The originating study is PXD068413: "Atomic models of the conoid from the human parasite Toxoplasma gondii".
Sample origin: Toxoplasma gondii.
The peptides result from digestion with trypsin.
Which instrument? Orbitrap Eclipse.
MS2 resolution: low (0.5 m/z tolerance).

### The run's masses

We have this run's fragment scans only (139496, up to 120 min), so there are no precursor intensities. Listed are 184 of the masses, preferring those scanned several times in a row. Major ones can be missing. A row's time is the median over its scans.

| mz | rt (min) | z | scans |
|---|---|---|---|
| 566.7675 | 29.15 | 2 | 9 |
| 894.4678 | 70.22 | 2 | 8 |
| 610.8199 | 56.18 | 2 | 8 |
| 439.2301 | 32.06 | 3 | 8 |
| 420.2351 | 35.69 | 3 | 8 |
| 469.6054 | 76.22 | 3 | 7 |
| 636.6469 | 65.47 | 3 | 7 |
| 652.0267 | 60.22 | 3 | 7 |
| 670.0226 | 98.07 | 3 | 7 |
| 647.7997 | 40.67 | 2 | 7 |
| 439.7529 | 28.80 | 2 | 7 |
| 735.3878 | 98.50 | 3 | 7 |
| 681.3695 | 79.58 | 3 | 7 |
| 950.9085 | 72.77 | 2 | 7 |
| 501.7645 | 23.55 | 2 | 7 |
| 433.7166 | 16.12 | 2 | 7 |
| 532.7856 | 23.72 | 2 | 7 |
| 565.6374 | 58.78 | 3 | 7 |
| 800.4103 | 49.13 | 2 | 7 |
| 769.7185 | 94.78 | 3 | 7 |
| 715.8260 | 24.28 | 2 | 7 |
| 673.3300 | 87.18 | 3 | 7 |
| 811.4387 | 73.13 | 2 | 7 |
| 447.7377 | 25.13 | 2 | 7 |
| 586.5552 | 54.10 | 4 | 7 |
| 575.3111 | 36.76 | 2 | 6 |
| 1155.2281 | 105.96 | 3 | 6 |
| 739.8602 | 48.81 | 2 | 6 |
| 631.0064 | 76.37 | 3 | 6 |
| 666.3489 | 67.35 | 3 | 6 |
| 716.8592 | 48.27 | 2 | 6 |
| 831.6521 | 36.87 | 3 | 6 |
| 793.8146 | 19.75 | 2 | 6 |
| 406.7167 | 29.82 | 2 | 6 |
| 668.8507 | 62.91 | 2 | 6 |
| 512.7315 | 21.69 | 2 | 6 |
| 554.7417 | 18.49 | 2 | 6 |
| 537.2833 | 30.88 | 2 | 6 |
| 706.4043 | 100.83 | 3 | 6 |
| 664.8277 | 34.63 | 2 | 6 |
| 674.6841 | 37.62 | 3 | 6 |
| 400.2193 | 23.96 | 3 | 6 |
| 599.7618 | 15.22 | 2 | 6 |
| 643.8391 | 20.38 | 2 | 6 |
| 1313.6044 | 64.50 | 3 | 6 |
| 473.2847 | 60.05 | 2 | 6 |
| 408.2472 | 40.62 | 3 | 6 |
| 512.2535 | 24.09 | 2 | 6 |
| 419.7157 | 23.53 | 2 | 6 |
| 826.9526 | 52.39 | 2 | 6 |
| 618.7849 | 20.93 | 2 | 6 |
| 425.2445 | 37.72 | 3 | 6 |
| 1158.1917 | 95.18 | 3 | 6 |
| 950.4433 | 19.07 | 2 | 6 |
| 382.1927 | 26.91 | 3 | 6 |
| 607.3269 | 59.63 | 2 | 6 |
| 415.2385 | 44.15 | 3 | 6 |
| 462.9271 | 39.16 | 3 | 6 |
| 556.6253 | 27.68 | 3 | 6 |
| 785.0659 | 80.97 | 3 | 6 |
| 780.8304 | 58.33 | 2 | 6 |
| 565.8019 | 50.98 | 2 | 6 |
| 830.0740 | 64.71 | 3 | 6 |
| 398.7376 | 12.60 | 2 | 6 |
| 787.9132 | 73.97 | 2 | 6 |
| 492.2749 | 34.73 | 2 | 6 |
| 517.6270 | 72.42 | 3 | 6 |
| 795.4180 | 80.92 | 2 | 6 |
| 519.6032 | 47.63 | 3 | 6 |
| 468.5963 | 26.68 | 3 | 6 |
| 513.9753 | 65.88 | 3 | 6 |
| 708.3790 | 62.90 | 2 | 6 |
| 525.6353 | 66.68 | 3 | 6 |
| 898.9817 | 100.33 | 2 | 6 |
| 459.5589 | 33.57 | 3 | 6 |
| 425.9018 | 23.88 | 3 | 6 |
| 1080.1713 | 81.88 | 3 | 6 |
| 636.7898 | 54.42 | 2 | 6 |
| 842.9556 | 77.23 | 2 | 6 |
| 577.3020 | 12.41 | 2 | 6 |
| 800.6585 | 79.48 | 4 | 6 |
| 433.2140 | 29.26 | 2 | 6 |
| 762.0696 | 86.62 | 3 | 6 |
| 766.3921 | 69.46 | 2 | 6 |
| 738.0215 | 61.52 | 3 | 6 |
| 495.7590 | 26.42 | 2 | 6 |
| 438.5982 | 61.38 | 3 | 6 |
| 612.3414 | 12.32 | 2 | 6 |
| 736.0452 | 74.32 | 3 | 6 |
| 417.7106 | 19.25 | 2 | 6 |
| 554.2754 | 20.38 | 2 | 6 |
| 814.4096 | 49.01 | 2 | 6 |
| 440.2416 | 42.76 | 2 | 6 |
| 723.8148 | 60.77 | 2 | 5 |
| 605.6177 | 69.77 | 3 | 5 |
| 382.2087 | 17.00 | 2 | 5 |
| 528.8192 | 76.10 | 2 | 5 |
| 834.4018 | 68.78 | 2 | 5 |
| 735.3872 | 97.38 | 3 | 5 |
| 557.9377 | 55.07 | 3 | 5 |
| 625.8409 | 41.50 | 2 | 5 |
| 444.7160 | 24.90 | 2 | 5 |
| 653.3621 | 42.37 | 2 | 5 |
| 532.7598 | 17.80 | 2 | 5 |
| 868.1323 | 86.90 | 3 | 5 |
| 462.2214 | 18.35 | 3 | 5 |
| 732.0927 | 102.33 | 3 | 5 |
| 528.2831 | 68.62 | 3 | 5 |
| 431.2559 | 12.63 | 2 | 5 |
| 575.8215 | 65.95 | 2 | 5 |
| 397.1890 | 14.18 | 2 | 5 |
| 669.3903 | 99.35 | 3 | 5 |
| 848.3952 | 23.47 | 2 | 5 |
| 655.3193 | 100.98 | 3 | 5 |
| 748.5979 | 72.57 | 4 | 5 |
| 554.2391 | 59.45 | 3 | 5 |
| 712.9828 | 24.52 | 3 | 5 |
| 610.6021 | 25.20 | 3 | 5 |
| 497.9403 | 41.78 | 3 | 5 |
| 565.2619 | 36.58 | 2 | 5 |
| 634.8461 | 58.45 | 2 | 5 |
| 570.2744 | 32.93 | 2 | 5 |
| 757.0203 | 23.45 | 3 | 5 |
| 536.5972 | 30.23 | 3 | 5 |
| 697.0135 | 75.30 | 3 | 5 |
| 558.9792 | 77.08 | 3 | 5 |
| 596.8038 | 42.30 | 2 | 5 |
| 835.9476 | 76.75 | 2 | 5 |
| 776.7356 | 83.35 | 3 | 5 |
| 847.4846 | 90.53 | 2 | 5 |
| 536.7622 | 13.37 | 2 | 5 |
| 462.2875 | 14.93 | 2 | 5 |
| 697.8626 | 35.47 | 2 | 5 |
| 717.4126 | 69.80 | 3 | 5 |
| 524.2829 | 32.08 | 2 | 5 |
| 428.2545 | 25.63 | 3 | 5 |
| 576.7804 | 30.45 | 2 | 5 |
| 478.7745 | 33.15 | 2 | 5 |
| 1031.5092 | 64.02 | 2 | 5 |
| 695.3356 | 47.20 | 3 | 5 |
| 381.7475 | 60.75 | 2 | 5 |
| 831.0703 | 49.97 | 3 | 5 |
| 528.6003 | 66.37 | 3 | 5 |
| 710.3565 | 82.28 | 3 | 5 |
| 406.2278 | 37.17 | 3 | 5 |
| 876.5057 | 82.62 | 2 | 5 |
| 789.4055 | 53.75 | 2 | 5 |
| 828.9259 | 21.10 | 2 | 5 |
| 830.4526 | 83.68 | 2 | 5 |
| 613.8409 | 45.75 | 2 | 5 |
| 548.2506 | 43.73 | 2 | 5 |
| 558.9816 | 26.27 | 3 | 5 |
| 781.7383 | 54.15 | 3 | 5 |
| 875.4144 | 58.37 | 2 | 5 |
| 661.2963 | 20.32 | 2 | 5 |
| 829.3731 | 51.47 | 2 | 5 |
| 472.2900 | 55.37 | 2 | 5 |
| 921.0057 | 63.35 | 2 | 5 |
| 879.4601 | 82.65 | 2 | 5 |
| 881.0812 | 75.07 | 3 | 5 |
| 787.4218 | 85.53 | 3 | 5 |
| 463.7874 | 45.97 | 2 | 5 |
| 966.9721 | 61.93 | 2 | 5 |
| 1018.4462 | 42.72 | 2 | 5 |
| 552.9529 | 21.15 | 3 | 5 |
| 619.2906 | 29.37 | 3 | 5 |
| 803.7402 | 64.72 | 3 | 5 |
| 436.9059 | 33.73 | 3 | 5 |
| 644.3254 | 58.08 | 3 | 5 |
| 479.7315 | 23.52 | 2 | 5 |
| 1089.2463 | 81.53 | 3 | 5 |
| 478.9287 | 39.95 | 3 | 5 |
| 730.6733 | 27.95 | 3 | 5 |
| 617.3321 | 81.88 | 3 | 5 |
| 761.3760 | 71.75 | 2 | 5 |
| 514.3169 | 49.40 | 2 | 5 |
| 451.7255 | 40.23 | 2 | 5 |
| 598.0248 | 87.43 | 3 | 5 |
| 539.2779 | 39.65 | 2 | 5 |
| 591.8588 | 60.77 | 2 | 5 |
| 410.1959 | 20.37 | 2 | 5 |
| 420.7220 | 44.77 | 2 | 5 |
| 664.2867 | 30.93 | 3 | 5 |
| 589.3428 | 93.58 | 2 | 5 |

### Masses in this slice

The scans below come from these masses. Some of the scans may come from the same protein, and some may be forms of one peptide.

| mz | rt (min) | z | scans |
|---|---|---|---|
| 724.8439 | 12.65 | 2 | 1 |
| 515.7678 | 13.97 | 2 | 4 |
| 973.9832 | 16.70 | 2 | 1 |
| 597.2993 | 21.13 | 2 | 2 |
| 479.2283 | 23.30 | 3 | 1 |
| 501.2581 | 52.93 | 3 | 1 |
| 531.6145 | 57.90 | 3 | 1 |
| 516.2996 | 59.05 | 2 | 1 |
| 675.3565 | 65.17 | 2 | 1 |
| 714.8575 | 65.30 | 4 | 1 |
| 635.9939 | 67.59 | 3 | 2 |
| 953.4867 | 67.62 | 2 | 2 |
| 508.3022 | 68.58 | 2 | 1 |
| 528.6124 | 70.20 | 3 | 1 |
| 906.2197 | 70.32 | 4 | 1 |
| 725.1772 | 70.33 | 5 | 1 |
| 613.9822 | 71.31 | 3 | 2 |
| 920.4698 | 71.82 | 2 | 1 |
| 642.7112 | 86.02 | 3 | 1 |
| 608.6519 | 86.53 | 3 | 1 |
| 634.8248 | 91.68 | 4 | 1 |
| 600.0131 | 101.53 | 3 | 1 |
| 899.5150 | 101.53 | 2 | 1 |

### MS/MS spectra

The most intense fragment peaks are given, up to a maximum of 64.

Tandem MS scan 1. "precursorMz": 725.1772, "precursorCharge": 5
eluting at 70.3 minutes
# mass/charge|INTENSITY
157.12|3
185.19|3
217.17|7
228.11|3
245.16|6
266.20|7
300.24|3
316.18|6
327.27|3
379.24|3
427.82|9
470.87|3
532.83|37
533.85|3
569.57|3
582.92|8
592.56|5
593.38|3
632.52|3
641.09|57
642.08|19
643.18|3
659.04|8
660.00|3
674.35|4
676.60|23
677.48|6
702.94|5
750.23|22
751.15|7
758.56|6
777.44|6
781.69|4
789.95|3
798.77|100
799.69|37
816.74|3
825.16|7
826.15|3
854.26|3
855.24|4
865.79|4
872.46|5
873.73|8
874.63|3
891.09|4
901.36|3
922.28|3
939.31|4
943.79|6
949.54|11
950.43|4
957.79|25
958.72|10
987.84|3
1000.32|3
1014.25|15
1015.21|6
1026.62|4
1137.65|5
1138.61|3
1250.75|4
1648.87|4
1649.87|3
Ion assignments: 185.19 (b2), 300.24 (b3), 470.87 (y8^2+), 582.92 (b17^3+), 592.56 (y11^2+), 641.09 (y12^2+), 676.60 (y13^2+ or b20^3+), 750.23 (y14^2+), 777.44 (b7), 798.77 (y15^2+), 939.31 (y18^2+), 949.54 (y28^3+), 957.79 (b19^2+), 987.84 (y19^2+), 1014.25 (b20^2+), 1648.87 (b16), 1649.87 (b16 isotope)
Proposed peptide: LADYTNVPAAHAHGTEPPALPFAPGADRNPAILTR, 0.90
Protein: Formin FRM1 (FRM1, S8F5G6)

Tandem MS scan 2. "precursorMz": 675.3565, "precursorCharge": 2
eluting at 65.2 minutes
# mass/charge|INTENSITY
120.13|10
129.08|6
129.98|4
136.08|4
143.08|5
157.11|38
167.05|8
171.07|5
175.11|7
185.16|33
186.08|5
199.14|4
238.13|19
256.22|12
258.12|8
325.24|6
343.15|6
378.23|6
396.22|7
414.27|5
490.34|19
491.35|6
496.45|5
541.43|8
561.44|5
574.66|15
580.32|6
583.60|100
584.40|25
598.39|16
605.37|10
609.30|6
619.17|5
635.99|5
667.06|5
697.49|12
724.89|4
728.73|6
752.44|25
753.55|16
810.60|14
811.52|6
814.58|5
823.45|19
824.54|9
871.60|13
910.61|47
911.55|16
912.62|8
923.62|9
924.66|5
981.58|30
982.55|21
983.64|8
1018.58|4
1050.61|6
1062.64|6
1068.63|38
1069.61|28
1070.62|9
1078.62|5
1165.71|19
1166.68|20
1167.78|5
Ion assignments: 120.13 (F immonium), 157.11 (a2), 167.05 (b2-H2O), 175.11 (y1), 185.16 (b2), 258.12 (y2-H2O), 490.34 (y4), 580.32 (b7-H2O), 583.60 (y11^2+), 598.39 (b7), 605.37 (y5), 752.44 (y6), 823.45 (y7), 824.54 (y7 isotope), 910.61 (y8), 911.55 (y8 isotope), 981.58 (y9), 982.55 (y9 isotope), 1050.61 (y10-H2O), 1068.63 (y10), 1069.61 (y10 isotope), 1165.71 (y11)
Proposed peptide: ALPSASAFDLTTR, 0.99
Protein: Formin FRM1 (FRM1, S8F5G6)

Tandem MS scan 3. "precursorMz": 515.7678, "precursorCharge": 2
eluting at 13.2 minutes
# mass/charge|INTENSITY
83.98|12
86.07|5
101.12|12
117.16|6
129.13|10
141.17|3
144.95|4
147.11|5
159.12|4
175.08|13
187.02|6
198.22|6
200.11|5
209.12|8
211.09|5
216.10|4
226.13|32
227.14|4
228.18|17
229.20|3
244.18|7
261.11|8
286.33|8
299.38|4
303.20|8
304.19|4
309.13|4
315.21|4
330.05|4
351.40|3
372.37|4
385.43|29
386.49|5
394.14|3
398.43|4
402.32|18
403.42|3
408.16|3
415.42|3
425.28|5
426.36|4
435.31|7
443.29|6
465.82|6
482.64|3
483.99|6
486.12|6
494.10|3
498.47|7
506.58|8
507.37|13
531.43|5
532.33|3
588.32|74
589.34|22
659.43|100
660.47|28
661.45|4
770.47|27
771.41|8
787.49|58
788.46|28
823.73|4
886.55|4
Ion assignments: 117.16 (a2), 175.08 (y1), 216.10 (a3), 226.13 (b3-H2O), 244.18 (b3), 303.20 (y2), 372.37 (b4), 385.43 (y7-H2O^2+), 402.32 (y3), 403.42 (y3 isotope), 425.28 (b5-H2O), 443.29 (b5), 531.43 (y4), 588.32 (y5), 589.34 (y5 isotope), 659.43 (y6), 660.47 (y6 isotope), 770.47 (y7-NH3), 771.41 (y7-NH3 isotope), 787.49 (y7), 788.46 (y7 isotope), 886.55 (y8)
Proposed peptide: GSVQAGEVQR, 0.99
Protein: Formin FRM1 (FRM1, S8F5G6)

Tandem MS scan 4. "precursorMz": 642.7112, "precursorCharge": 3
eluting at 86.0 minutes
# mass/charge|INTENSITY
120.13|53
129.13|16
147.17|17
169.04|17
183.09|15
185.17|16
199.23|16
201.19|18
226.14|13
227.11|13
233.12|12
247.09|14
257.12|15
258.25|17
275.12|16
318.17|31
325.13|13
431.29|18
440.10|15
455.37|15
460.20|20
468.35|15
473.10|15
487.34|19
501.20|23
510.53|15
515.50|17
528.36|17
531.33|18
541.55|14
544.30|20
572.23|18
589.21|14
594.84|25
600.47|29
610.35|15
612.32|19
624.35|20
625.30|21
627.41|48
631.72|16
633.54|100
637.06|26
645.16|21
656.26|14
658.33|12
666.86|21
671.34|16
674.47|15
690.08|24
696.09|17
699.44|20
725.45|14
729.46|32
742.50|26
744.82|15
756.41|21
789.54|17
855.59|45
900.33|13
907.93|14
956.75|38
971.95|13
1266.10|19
Ion assignments: 129.13 (y1-H2O), 147.17 (y1), 460.20 (b4-NH3), 487.34 (y4), 528.36 (y9^2+), 531.33 (b5-NH3), 541.55 (b10-H2O^2+), 600.47 (y5), 633.54 (y11^2+), 637.06 (precursor-H2O^3+), 690.08 (y12^2+), 699.44 (y6), 725.45 (y13^2+), 756.41 (b14^2+), 789.54 (y14^2+), 956.75 (y8)
Proposed peptide: QYGQALPLVEQVLAIRK, 0.99
Protein: Formin FRM1 (FRM1, S8F5G6)

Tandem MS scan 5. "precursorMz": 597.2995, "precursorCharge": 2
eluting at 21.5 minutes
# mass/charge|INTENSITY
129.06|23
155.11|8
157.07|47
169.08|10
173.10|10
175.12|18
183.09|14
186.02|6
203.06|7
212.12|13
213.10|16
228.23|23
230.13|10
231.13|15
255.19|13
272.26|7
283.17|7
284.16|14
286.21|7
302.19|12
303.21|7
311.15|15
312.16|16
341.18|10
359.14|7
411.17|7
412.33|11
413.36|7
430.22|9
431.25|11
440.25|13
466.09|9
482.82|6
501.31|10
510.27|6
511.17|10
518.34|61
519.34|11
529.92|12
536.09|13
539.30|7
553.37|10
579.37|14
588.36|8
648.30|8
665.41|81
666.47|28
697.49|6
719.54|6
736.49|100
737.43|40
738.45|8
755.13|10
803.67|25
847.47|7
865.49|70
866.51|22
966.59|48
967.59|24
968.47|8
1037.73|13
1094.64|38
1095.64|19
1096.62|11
Ion assignments: 157.07 (b2), 175.12 (y1), 228.23 (b3), 286.21 (y2-NH3), 303.21 (y2), 431.25 (y3), 440.25 (b5-H2O), 501.31 (y4-NH3 or a6), 518.34 (y4), 588.36 (precursor-H2O^2+), 665.41 (y5), 666.47 (y5 isotope), 719.54 (y6-NH3), 736.49 (y6), 737.43 (y6 isotope), 847.47 (y7-H2O), 865.49 (y7), 866.51 (y7 isotope), 966.59 (y8), 967.59 (y8 isotope), 1037.73 (y9), 1094.64 (y10), 1095.64 (y10 isotope)
Proposed peptide: VGATEAFSQQR, 0.99
Protein: Formin FRM1 (FRM1, S8F5G6)

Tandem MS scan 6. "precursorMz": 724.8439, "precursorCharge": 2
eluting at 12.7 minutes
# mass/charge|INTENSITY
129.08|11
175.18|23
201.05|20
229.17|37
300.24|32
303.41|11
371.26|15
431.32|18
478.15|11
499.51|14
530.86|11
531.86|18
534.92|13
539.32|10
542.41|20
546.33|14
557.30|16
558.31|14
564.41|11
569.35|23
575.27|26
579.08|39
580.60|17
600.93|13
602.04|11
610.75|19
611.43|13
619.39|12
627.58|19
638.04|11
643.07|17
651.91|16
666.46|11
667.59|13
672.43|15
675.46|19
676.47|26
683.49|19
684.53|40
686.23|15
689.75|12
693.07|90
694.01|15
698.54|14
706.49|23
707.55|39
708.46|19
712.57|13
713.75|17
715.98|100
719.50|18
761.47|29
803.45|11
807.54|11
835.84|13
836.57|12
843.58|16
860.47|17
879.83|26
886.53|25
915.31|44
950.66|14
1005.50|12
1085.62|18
Ion assignments: 175.18 (y1), 201.05 (a2), 229.17 (b2), 300.24 (b3), 303.41 (y2), 371.26 (b4), 431.32 (y3), 546.33 (y4), 667.59 (y11^2+), 675.46 (y5), 715.98 (precursor-H2O^2+), 803.45 (y6), 950.66 (y7)
Proposed peptide: DLAAQM[+15.9949]QEDKQR, 0.99
Protein: Formin FRM1 (FRM1, S8F5G6)

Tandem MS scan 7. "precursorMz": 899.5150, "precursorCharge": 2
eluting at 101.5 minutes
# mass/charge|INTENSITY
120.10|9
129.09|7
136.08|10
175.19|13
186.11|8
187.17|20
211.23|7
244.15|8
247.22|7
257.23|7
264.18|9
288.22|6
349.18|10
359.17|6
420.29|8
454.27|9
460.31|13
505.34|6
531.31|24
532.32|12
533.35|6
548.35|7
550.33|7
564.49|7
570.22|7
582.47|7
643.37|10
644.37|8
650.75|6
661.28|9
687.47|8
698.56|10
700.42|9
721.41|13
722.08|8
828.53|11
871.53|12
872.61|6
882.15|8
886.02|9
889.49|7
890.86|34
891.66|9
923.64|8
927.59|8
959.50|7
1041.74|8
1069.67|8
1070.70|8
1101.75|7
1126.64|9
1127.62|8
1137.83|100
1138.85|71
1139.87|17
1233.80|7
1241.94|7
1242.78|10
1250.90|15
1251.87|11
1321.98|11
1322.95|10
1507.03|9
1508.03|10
Ion assignments: 136.08 (Y immonium), 175.19 (y1), 264.18 (a2), 288.22 (y2), 349.18 (b3), 359.17 (y3), 460.31 (b4-NH3), 531.31 (b5-NH3), 532.32 (b5-NH3 isotope), 548.35 (b5), 643.37 (b6-H2O), 828.53 (y7), 871.53 (b8), 872.61 (b8 isotope), 890.86 (precursor-H2O^2+), 927.59 (y8), 1137.83 (y10), 1138.85 (y10 isotope), 1233.80 (y11-NH3), 1250.90 (y11), 1251.87 (y11 isotope), 1321.98 (y12), 1322.95 (y12 isotope), 1507.03 (y14), 1508.03 (y14 isotope)
Proposed peptide: QYGQALPLVEQVLAIR, 0.99
Protein: Formin FRM1 (FRM1, S8F5G6)

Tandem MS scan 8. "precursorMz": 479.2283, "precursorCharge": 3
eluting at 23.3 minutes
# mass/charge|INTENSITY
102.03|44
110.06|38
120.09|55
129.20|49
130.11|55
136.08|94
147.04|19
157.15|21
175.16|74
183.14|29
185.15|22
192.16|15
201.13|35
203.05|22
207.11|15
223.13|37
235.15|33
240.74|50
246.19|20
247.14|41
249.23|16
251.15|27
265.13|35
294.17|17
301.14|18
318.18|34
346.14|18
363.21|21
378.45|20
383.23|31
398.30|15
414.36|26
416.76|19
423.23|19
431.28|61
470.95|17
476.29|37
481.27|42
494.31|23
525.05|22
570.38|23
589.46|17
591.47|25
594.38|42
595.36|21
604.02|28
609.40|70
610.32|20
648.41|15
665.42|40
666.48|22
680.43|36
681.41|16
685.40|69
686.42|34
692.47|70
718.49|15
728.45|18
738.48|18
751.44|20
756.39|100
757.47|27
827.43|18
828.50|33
Ion assignments: 110.06 (H immonium), 120.09 (F immonium), 157.15 (y1-H2O), 175.16 (y1), 192.16 (y3^2+), 223.13 (a2), 240.74 (y4^2+), 246.19 (y2), 251.15 (b2), 383.23 (y3), 414.36 (b8^2+), 423.23 (b4), 570.38 (b5), 609.40 (y5), 610.32 (y5 isotope), 680.43 (y6), 681.41 (y6 isotope), 685.40 (b6), 686.42 (b6 isotope), 751.44 (y7), 756.39 (b7), 757.47 (b7 isotope), 827.43 (b8)
Proposed peptide: HLGDFDAAEPHAR, 0.99
Protein: Formin FRM1 (FRM1, S8F5G6)

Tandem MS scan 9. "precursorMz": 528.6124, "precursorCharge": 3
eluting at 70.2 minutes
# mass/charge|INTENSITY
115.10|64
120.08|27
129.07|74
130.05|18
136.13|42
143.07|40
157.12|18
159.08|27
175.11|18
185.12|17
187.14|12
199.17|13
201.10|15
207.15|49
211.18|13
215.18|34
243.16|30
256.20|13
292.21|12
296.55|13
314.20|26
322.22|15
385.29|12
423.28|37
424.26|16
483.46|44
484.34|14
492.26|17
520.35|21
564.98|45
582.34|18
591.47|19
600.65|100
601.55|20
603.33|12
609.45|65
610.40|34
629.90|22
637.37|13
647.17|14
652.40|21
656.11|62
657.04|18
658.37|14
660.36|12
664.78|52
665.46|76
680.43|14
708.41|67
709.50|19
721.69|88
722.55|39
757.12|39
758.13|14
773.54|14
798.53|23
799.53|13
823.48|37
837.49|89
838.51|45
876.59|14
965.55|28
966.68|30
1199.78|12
Ion assignments: 115.10 (a2), 120.08 (F immonium), 136.13 (Y immonium), 143.07 (b2), 157.12 (y1-H2O), 159.08 (W immonium), 175.11 (y1), 256.20 (b3), 322.22 (y2), 385.29 (b4), 423.28 (y3), 483.46 (y7^2+), 564.98 (y8^2+), 600.65 (y9^2+), 609.45 (y4), 610.40 (y4 isotope), 664.78 (y10^2+), 708.41 (y5), 709.50 (y5 isotope), 721.69 (y11^2+), 757.12 (y12^2+), 837.49 (y6), 838.51 (y6 isotope), 876.59 (b8), 965.55 (y7), 1199.78 (y9)
Proposed peptide: AALEAYKEVWTFR, 0.99
Protein: Formin FRM1 (FRM1, S8F5G6)

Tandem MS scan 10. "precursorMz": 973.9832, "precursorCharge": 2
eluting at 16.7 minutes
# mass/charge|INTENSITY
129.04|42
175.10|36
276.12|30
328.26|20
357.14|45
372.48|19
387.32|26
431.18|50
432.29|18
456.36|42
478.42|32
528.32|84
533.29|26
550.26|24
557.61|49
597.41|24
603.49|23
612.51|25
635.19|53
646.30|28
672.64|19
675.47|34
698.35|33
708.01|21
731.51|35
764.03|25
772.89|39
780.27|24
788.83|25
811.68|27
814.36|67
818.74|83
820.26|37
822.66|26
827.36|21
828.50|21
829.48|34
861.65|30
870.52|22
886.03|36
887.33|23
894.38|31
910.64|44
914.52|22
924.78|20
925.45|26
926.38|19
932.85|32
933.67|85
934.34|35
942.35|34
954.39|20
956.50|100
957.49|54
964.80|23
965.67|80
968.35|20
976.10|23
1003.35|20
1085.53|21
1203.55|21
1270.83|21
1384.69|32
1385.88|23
Against scan 6, this peptide measures about 498.28 Da heavier. The peaks in common include that scan's y1, y3 and y5.
Ion assignments: 175.10 (y1), 431.18 (y3), 432.29 (y3 isotope), 597.41 (b5-NH3), 675.47 (y5), 788.83 (y13^2+), 964.80 (precursor-H2O^2+), 1203.55 (y10-NH3)
Proposed peptide: QLEKDLAAQM[+15.9949]QEDKQR, 0.90
Protein: Formin FRM1 (FRM1, S8F5G6)

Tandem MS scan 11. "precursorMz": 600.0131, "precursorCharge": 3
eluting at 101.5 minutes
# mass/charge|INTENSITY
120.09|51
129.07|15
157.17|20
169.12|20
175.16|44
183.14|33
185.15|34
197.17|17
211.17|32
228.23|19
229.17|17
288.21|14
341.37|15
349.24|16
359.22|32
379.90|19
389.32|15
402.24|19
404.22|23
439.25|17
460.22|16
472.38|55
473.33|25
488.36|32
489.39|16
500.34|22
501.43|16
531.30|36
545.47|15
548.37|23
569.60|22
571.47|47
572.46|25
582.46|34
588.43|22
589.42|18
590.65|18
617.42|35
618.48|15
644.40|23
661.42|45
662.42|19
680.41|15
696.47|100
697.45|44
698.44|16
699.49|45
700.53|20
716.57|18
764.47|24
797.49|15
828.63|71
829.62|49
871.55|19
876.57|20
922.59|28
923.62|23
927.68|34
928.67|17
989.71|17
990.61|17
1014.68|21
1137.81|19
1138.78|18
Same neutral mass as scan 7, in a different charge state and at about the same time. Recurring here: scan 7's b5, b8, y1, y2, y3, y7, y8 and y10.
Ion assignments: 157.17 (y1-H2O), 175.16 (y1), 288.21 (y2), 349.24 (b3), 359.22 (y3), 460.22 (b4-NH3), 472.38 (y4), 531.30 (b5-NH3), 548.37 (b5), 569.60 (y10^2+), 571.47 (y5), 644.40 (b6-NH3), 661.42 (b6), 662.42 (b6 isotope), 699.49 (y6), 700.53 (y6 isotope), 716.57 (y13-H2O^2+), 828.63 (y7), 829.62 (y7 isotope), 871.55 (b8), 927.68 (y8), 928.67 (y8 isotope), 1137.81 (y10)
Proposed peptide: QYGQALPLVEQVLAIR, 0.99
Protein: Formin FRM1 (FRM1, S8F5G6)

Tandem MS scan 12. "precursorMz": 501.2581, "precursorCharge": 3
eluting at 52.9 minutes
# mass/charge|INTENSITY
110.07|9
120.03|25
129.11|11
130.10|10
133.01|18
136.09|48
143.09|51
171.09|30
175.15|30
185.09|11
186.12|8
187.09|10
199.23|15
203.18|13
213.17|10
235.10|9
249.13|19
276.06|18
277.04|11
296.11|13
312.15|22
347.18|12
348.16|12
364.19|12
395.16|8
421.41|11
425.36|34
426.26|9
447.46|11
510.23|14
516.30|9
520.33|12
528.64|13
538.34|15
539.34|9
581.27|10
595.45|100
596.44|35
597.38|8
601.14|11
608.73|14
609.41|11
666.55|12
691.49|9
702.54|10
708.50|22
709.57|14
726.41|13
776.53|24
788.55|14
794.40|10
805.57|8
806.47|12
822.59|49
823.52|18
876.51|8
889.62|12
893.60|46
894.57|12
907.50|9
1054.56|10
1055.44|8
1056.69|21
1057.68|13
Ion assignments: 110.07 (H immonium), 136.09 (Y immonium), 143.09 (a2), 171.09 (b2), 175.15 (y1), 213.17 (y3^2+), 312.15 (y2), 425.36 (y3), 426.26 (y3 isotope), 447.46 (y8^2+), 538.34 (y4), 581.27 (a5), 595.45 (y5), 596.44 (y5 isotope), 666.55 (y11^2+), 691.49 (y6-NH3), 708.50 (y6), 794.40 (b7), 805.57 (y7-NH3), 822.59 (y7), 823.52 (y7 isotope), 893.60 (y8), 894.57 (y8 isotope), 907.50 (b8), 1056.69 (y9), 1057.68 (y9 isotope)
Proposed peptide: VADC[+57.0215]YANIGLLHR, 0.99
Protein: Formin FRM1 (FRM1, S8F5G6)

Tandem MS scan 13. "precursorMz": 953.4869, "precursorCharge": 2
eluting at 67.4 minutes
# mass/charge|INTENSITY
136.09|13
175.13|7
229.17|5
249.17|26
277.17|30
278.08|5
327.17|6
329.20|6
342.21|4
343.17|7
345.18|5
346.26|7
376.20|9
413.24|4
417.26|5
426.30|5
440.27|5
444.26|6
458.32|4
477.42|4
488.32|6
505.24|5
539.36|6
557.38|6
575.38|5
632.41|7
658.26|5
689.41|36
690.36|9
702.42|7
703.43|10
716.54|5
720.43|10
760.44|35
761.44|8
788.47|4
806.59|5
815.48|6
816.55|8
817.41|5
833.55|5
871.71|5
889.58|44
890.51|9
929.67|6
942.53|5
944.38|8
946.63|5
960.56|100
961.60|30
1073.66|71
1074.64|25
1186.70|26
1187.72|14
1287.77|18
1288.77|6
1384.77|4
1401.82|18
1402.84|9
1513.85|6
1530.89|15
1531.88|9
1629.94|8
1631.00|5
Ion assignments: 175.13 (y1), 249.17 (a2), 277.17 (b2), 329.20 (y3-NH3), 346.26 (y3), 376.20 (b3), 417.26 (y4), 477.42 (a4), 488.32 (y5), 505.24 (b4), 557.38 (y6-H2O), 575.38 (y6), 632.41 (y7), 689.41 (y8), 690.36 (y8 isotope), 702.42 (b6-H2O), 703.43 (b6-NH3), 720.43 (b6), 760.44 (y9), 761.44 (y9 isotope), 806.59 (y17-H2O^2+), 816.55 (b7-NH3), 817.41 (b7-NH3 isotope), 833.55 (b7), 889.58 (y10), 890.51 (y10 isotope), 929.67 (b8-NH3), 942.53 (y11-H2O), 946.63 (b8), 960.56 (y11), 961.60 (y11 isotope), 1073.66 (y12), 1074.64 (y12 isotope), 1186.70 (y13), 1187.72 (y13 isotope), 1287.77 (y14), 1288.77 (y14 isotope), 1384.77 (y15-NH3), 1401.82 (y15), 1402.84 (y15 isotope), 1513.85 (y16-NH3), 1530.89 (y16), 1531.88 (y16 isotope), 1629.94 (y17), 1631.00 (y17 isotope)
Proposed peptide: YIVENTLIAEAGGSAAGNR, 0.99
Protein: Formin FRM1 (FRM1, S8F5G6)

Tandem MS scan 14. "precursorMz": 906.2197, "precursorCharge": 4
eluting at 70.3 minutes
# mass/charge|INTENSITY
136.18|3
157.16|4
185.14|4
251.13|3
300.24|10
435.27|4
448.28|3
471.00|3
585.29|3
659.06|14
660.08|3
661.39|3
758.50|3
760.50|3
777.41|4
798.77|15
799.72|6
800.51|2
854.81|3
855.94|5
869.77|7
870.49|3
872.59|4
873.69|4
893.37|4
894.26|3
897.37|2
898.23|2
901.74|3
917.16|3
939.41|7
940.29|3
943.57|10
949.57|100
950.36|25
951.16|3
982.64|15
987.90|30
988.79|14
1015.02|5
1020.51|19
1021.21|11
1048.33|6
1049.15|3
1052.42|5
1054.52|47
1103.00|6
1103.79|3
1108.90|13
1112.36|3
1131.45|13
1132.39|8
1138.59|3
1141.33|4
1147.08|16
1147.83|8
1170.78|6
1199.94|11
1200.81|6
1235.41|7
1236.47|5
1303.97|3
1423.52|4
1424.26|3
The same neutral mass as scan 1, at another charge and at about the same time. Shared peaks include that scan's b2, b3, b7, y8^2+, y15^2+, y19^2+ and y28^3+.
Ion assignments: 136.18 (Y immonium), 185.14 (b2), 300.24 (b3), 435.27 (a4), 471.00 (y8^2+), 659.06 (y19^3+), 777.41 (b7), 798.77 (y15^2+), 873.69 (b17^2+), 943.57 (y28-H2O^3+ or y28-NH3^3+), 949.57 (y28^3+), 982.64 (y29^3+), 987.90 (y19^2+), 1020.51 (y30^3+), 1131.45 (y22^2+), 1147.08 (y33^3+), 1199.94 (y23^2+), 1235.41 (y24^2+), 1303.97 (y25^2+), 1423.52 (y28^2+)
Proposed peptide: LADYTNVPAAHAHGTEPPALPFAPGADRNPAILTR, 0.99
Protein: Formin FRM1 (FRM1, S8F5G6)

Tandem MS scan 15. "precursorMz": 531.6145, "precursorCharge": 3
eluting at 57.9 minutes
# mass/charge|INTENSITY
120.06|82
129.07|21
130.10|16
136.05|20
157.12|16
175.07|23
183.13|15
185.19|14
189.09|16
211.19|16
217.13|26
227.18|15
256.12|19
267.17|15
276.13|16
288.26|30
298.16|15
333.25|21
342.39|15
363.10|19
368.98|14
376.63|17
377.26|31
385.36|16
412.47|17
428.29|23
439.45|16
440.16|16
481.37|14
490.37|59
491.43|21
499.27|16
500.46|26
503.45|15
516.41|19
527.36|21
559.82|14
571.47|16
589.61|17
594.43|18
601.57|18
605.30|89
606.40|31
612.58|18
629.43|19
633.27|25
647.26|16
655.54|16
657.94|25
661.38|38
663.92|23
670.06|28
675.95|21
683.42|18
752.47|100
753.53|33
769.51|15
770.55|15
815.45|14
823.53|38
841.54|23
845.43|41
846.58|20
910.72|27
Relative to scan 2, the neutral mass is about 243.12 Da heavier. Shared peaks include that scan's y1, y4, y5, y6 and y7. Moved by the same mass: scan 2's b2 to 428.29 (b4 here), b7 to 841.54 (b9 here).
Ion assignments: 120.06 (F immonium), 175.07 (y1), 227.18 (b2-NH3), 276.13 (y2), 298.16 (b3-NH3), 342.39 (b7^2+), 377.26 (y3), 412.47 (y7^2+ or b9-H2O^2+), 428.29 (b4), 490.37 (y4), 594.43 (b6-H2O), 605.30 (y5), 606.40 (y5 isotope), 683.42 (b7), 752.47 (y6), 753.53 (y6 isotope), 770.55 (b8), 823.53 (y7), 841.54 (b9)
Proposed peptide: DKALPSASAFDLTTR, 0.99
Protein: Formin FRM1 (FRM1, S8F5G6)

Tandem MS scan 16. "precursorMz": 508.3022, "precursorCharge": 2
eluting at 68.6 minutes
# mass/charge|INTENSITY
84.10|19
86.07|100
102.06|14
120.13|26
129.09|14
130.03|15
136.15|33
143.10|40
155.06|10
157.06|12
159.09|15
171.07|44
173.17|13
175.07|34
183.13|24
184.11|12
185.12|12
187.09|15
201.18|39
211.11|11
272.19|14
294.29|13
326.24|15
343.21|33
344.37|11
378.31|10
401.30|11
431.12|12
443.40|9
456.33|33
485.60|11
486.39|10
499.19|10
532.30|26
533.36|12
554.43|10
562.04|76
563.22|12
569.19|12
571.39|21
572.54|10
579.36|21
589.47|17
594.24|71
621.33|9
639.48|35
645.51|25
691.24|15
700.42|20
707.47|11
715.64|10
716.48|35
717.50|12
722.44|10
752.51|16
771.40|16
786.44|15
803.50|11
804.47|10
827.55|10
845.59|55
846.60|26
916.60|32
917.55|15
Ion assignments: 86.07 (L/I immonium), 143.10 (a2), 157.06 (y1-H2O), 171.07 (b2), 175.07 (y1), 272.19 (a3), 401.30 (y3), 499.19 (precursor-H2O^2+), 532.30 (y4), 645.51 (y5), 716.48 (y6), 717.50 (y6 isotope), 827.55 (y7-H2O), 845.59 (y7), 846.60 (y7 isotope), 916.60 (y8), 917.55 (y8 isotope)
Proposed peptide: VAEALMLLR, 0.99
Protein: Formin FRM1 (FRM1, S8F5G6)

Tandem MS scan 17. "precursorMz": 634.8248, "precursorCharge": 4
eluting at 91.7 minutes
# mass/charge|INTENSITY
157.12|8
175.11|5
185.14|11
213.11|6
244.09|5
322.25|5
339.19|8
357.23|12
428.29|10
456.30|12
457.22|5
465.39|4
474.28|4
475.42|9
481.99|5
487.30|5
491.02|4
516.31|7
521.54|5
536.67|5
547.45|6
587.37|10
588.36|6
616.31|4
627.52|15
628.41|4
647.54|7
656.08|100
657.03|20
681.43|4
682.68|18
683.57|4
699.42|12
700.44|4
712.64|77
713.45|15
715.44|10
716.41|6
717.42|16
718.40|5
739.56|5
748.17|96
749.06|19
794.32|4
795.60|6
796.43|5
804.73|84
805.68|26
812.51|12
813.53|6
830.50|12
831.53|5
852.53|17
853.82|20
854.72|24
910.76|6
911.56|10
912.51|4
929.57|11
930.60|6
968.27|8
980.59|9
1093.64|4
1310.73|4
Ion assignments: 157.12 (y1-H2O), 175.11 (y1), 213.11 (b2-H2O), 322.25 (y2), 357.23 (b4-H2O), 456.30 (b5-H2O), 474.28 (b5), 475.42 (y12^3+), 491.02 (y8^2+), 516.31 (y4), 547.45 (y9^2+), 587.37 (y5), 627.52 (y10^2+), 656.08 (y11^2+), 699.42 (b7-H2O), 712.64 (y12^2+), 715.44 (y6), 716.41 (y6 isotope), 717.42 (b7), 718.40 (b7 isotope), 748.17 (y13^2+), 804.73 (y14^2+), 812.51 (b8-H2O), 830.50 (b8), 831.53 (b8 isotope), 852.53 (y7), 853.82 (y15^2+), 910.76 (y16^2+), 911.56 (b17^2+ or b9-H2O), 929.57 (b9), 930.60 (b9 isotope), 968.27 (y17^2+), 980.59 (y8), 1093.64 (y9), 1310.73 (y11)
Proposed peptide: ETSGVQDLVLALGC[+57.0215]LQHQAGHFR, 0.99
Protein: Formin FRM1 (FRM1, S8F5G6)

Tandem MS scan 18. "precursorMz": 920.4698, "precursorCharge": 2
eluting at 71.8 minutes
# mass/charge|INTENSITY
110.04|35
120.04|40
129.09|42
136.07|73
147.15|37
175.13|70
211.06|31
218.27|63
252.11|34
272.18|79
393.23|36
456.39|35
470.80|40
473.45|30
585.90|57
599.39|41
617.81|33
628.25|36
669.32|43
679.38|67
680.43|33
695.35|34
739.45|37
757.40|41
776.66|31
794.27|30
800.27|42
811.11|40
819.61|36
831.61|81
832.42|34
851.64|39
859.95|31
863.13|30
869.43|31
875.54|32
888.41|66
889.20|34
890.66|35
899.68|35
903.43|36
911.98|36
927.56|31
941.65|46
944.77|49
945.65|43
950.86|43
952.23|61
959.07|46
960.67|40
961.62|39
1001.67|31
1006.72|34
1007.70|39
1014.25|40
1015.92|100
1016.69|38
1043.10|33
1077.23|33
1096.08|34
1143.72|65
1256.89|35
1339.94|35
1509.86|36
Ion assignments: 110.04 (H immonium), 147.15 (y1), 218.27 (y2), 679.38 (b6-H2O), 680.43 (b6-H2O isotope), 831.61 (y7), 832.42 (y7 isotope), 944.77 (y8), 1143.72 (y10), 1256.89 (y11), 1509.86 (b13)
Proposed peptide: YSDAM[+15.9949]LQALHSYLLAK, 0.99
Protein: Formin FRM1 (FRM1, S8F5G6)

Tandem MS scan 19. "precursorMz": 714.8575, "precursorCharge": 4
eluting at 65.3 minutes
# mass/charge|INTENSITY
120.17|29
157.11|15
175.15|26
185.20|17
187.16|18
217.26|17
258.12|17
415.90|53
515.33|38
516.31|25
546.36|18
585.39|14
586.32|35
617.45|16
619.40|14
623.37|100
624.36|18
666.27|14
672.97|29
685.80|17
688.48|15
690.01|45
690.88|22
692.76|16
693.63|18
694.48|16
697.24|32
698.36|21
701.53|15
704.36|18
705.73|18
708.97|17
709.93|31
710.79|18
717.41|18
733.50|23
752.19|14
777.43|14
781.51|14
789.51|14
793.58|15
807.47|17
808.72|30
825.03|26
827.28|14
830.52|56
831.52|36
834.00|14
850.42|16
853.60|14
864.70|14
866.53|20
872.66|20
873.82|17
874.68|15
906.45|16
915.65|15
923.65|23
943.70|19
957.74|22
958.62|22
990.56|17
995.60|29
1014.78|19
Compared with scan 1, this peptide measures about 765.45 Da lighter. The peaks in common include scan 1's b2, b7 and b19^2+. Moved by the same mass, divided by the ion's charge: scan 1's y15^2+ to 415.90 (y8^2+ here).
Ion assignments: 120.17 (F immonium), 157.11 (a2 or y1-H2O), 175.15 (y1), 185.20 (b2), 415.90 (y8^2+), 515.33 (y5), 546.36 (b5-H2O), 586.32 (y6), 709.93 (b14^2+), 733.50 (y7), 777.43 (b7), 825.03 (b16^2+), 830.52 (y8), 831.52 (y8 isotope), 943.70 (y9), 957.74 (b19^2+)
Proposed peptide: LADYTNVPAAHAHGTEPPALPFAPGADR, 0.90
Protein: Formin FRM1 (FRM1, S8F5G6)

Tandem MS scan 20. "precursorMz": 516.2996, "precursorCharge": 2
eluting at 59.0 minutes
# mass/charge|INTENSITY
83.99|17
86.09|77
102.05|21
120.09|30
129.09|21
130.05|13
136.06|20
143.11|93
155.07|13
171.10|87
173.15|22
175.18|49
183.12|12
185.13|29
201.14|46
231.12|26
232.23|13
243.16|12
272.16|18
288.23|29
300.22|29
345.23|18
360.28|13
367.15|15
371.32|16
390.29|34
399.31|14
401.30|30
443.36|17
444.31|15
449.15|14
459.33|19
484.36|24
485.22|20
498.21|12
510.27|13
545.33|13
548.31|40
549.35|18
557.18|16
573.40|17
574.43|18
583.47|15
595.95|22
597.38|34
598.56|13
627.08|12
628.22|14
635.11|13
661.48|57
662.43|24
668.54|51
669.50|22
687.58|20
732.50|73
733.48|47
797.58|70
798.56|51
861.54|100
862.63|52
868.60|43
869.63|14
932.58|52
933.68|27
Against scan 16, this peptide measures about 15.99 Da heavier. Shared peaks include scan 16's b2, y1 and y3. Moved by the same mass: that scan's y4 to 548.31, y5 to 661.48, y6 to 732.50, y7 to 861.54, y8 to 932.58.
Ion assignments: 86.09 (L/I immonium), 143.11 (a2), 171.10 (b2), 175.18 (y1), 272.16 (a3), 288.23 (y2), 300.22 (b3), 371.32 (b4), 401.30 (y3), 484.36 (b5), 548.31 (y4), 549.35 (y4 isotope), 661.48 (y5), 662.43 (y5 isotope), 732.50 (y6), 861.54 (y7), 862.63 (y7 isotope), 932.58 (y8), 933.68 (y8 isotope)
Proposed peptide: VAEALM[+15.9949]LLR, 0.99
Protein: Formin FRM1 (FRM1, S8F5G6)

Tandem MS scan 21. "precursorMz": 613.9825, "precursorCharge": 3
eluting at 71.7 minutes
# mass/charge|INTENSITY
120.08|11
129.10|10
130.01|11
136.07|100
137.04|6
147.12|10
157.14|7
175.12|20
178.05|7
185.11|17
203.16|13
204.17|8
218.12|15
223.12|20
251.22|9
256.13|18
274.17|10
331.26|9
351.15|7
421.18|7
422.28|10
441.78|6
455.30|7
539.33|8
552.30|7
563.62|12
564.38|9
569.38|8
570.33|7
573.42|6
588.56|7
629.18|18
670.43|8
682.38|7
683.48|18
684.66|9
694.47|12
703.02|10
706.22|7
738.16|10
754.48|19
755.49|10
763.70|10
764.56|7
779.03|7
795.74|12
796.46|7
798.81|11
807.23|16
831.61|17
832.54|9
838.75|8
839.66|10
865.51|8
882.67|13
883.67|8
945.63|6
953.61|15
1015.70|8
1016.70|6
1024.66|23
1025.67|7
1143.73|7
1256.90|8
The same neutral mass as scan 18, in a different charge state and at about the same time. The peaks in common include scan 18's y1, y2, y7, y10 and y11.
Ion assignments: 129.10 (y1-H2O), 136.07 (Y immonium), 147.12 (y1), 218.12 (y2), 223.12 (a2), 251.22 (b2), 331.26 (y3), 629.18 (y11^2+), 694.47 (y6), 738.16 (y13^2+), 795.74 (y14^2+), 807.23 (b7-H2O), 831.61 (y7), 832.54 (y7 isotope), 1015.70 (y9), 1016.70 (y9 isotope), 1143.73 (y10), 1256.90 (y11)
Proposed peptide: YSDAM[+15.9949]LQALHSYLLAK, 0.99
Protein: Formin FRM1 (FRM1, S8F5G6)

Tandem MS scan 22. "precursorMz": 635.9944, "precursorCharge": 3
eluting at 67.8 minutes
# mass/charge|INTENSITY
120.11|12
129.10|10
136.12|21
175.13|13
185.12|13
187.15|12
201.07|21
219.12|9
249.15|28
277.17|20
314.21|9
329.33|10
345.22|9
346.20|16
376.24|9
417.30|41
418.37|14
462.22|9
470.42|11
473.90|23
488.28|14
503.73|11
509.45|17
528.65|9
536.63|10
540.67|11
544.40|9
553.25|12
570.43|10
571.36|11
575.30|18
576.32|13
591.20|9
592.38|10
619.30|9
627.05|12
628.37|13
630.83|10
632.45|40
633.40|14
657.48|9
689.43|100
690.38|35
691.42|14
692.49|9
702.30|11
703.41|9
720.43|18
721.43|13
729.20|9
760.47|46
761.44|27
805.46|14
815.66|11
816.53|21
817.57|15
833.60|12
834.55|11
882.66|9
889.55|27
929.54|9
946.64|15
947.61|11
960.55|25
The same neutral mass as scan 13, at another charge and at about the same time. Shared peaks include scan 13's y4, y5, y6, y7, y8, y9, y10 and y11.
Ion assignments: 136.12 (Y immonium), 175.13 (y1), 277.17 (b2), 345.22 (y8^2+), 346.20 (y3), 376.24 (b3), 417.30 (y4), 418.37 (y4 isotope), 488.28 (y5), 509.45 (b9^2+), 575.30 (y6), 619.30 (b5), 632.45 (y7), 633.40 (y7 isotope), 689.43 (y8), 690.38 (y8 isotope), 720.43 (b6), 760.47 (y9), 761.44 (y9 isotope), 815.66 (y17^2+), 816.53 (b7-NH3), 833.60 (b7), 889.55 (y10), 929.54 (b8-NH3), 946.64 (b8), 947.61 (b8 isotope), 960.55 (y11)
Proposed peptide: YIVENTLIAEAGGSAAGNR, 0.99
Protein: Formin FRM1 (FRM1, S8F5G6)

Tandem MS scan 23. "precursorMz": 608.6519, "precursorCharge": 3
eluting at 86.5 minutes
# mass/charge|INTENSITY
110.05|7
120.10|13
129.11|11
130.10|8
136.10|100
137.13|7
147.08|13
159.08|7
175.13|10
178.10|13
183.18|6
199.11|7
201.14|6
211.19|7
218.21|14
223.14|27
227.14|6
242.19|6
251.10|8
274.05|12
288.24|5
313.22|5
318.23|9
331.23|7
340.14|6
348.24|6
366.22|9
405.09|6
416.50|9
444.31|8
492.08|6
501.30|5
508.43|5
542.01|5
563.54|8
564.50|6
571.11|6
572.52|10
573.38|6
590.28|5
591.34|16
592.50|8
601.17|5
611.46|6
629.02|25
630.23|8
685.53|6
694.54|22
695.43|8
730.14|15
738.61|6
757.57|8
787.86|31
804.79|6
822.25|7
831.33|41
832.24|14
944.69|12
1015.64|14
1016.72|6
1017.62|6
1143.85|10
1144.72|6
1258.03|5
Against scan 18, this peptide measures about 15.99 Da lighter. Recurring here: scan 18's y1, y2, y8 and y10.
Ion assignments: 110.05 (H immonium), 129.11 (y1-H2O), 136.10 (Y immonium), 147.08 (y1), 201.14 (y2-NH3), 218.21 (y2), 223.14 (a2), 251.10 (b2), 313.22 (y3-H2O), 331.23 (y3), 366.22 (b3), 416.50 (y7^2+), 444.31 (y4), 508.43 (y9^2+), 572.52 (y10^2+), 629.02 (y11^2+), 694.54 (y6 or y12^2+), 730.14 (y13^2+), 787.86 (y14^2+), 831.33 (y15^2+ or y7), 944.69 (y8), 1015.64 (y9), 1016.72 (y9 isotope), 1143.85 (y10), 1144.72 (y10 isotope)
Proposed peptide: YSDAMLQALHSYLLAK, 0.99
Protein: Formin FRM1 (FRM1, S8F5G6)

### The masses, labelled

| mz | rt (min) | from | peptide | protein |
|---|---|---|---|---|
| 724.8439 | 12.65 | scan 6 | DLAAQM[+15.9949]QEDKQR | FRM1 |
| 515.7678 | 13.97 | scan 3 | GSVQAGEVQR | FRM1 |
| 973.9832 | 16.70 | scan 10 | QLEKDLAAQM[+15.9949]QEDKQR | FRM1 |
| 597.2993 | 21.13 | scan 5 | VGATEAFSQQR | FRM1 |
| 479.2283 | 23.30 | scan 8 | HLGDFDAAEPHAR | FRM1 |
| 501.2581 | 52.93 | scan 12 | VADC[+57.0215]YANIGLLHR | FRM1 |
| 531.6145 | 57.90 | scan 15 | DKALPSASAFDLTTR | FRM1 |
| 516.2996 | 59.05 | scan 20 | VAEALM[+15.9949]LLR | FRM1 |
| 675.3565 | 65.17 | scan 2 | ALPSASAFDLTTR | FRM1 |
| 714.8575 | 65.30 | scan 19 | LADYTNVPAAHAHGTEPPALPFAPGADR | FRM1 |
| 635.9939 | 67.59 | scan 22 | YIVENTLIAEAGGSAAGNR | FRM1 |
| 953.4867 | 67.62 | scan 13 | YIVENTLIAEAGGSAAGNR | FRM1 |
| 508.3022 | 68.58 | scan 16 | VAEALMLLR | FRM1 |
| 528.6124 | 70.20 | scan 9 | AALEAYKEVWTFR | FRM1 |
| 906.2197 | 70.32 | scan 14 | LADYTNVPAAHAHGTEPPALPFAPGADRNPAILTR | FRM1 |
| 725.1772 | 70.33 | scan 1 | LADYTNVPAAHAHGTEPPALPFAPGADRNPAILTR | FRM1 |
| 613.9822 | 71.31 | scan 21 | YSDAM[+15.9949]LQALHSYLLAK | FRM1 |
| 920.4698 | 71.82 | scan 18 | YSDAM[+15.9949]LQALHSYLLAK | FRM1 |
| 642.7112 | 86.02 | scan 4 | QYGQALPLVEQVLAIRK | FRM1 |
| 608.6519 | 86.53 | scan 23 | YSDAMLQALHSYLLAK | FRM1 |
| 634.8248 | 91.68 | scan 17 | ETSGVQDLVLALGC[+57.0215]LQHQAGHFR | FRM1 |
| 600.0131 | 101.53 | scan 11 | QYGQALPLVEQVLAIR | FRM1 |
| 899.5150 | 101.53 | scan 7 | QYGQALPLVEQVLAIR | FRM1 |

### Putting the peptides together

- Scans 1, 2, 3, 4, 5, 6, 7, 8, 9, 10, 11, 12, 13, 14, 15, 16, 17, 18, 19, 20, 21, 22 and 23: 17 peptides of Formin FRM1 (FRM1, S8F5G6). These scans cover residues 563-597, 643-651, 658-667, 674-700, 744-762, 835-851, 853-878, 905-940, 960-975 and 980-994 of its 5009 residues.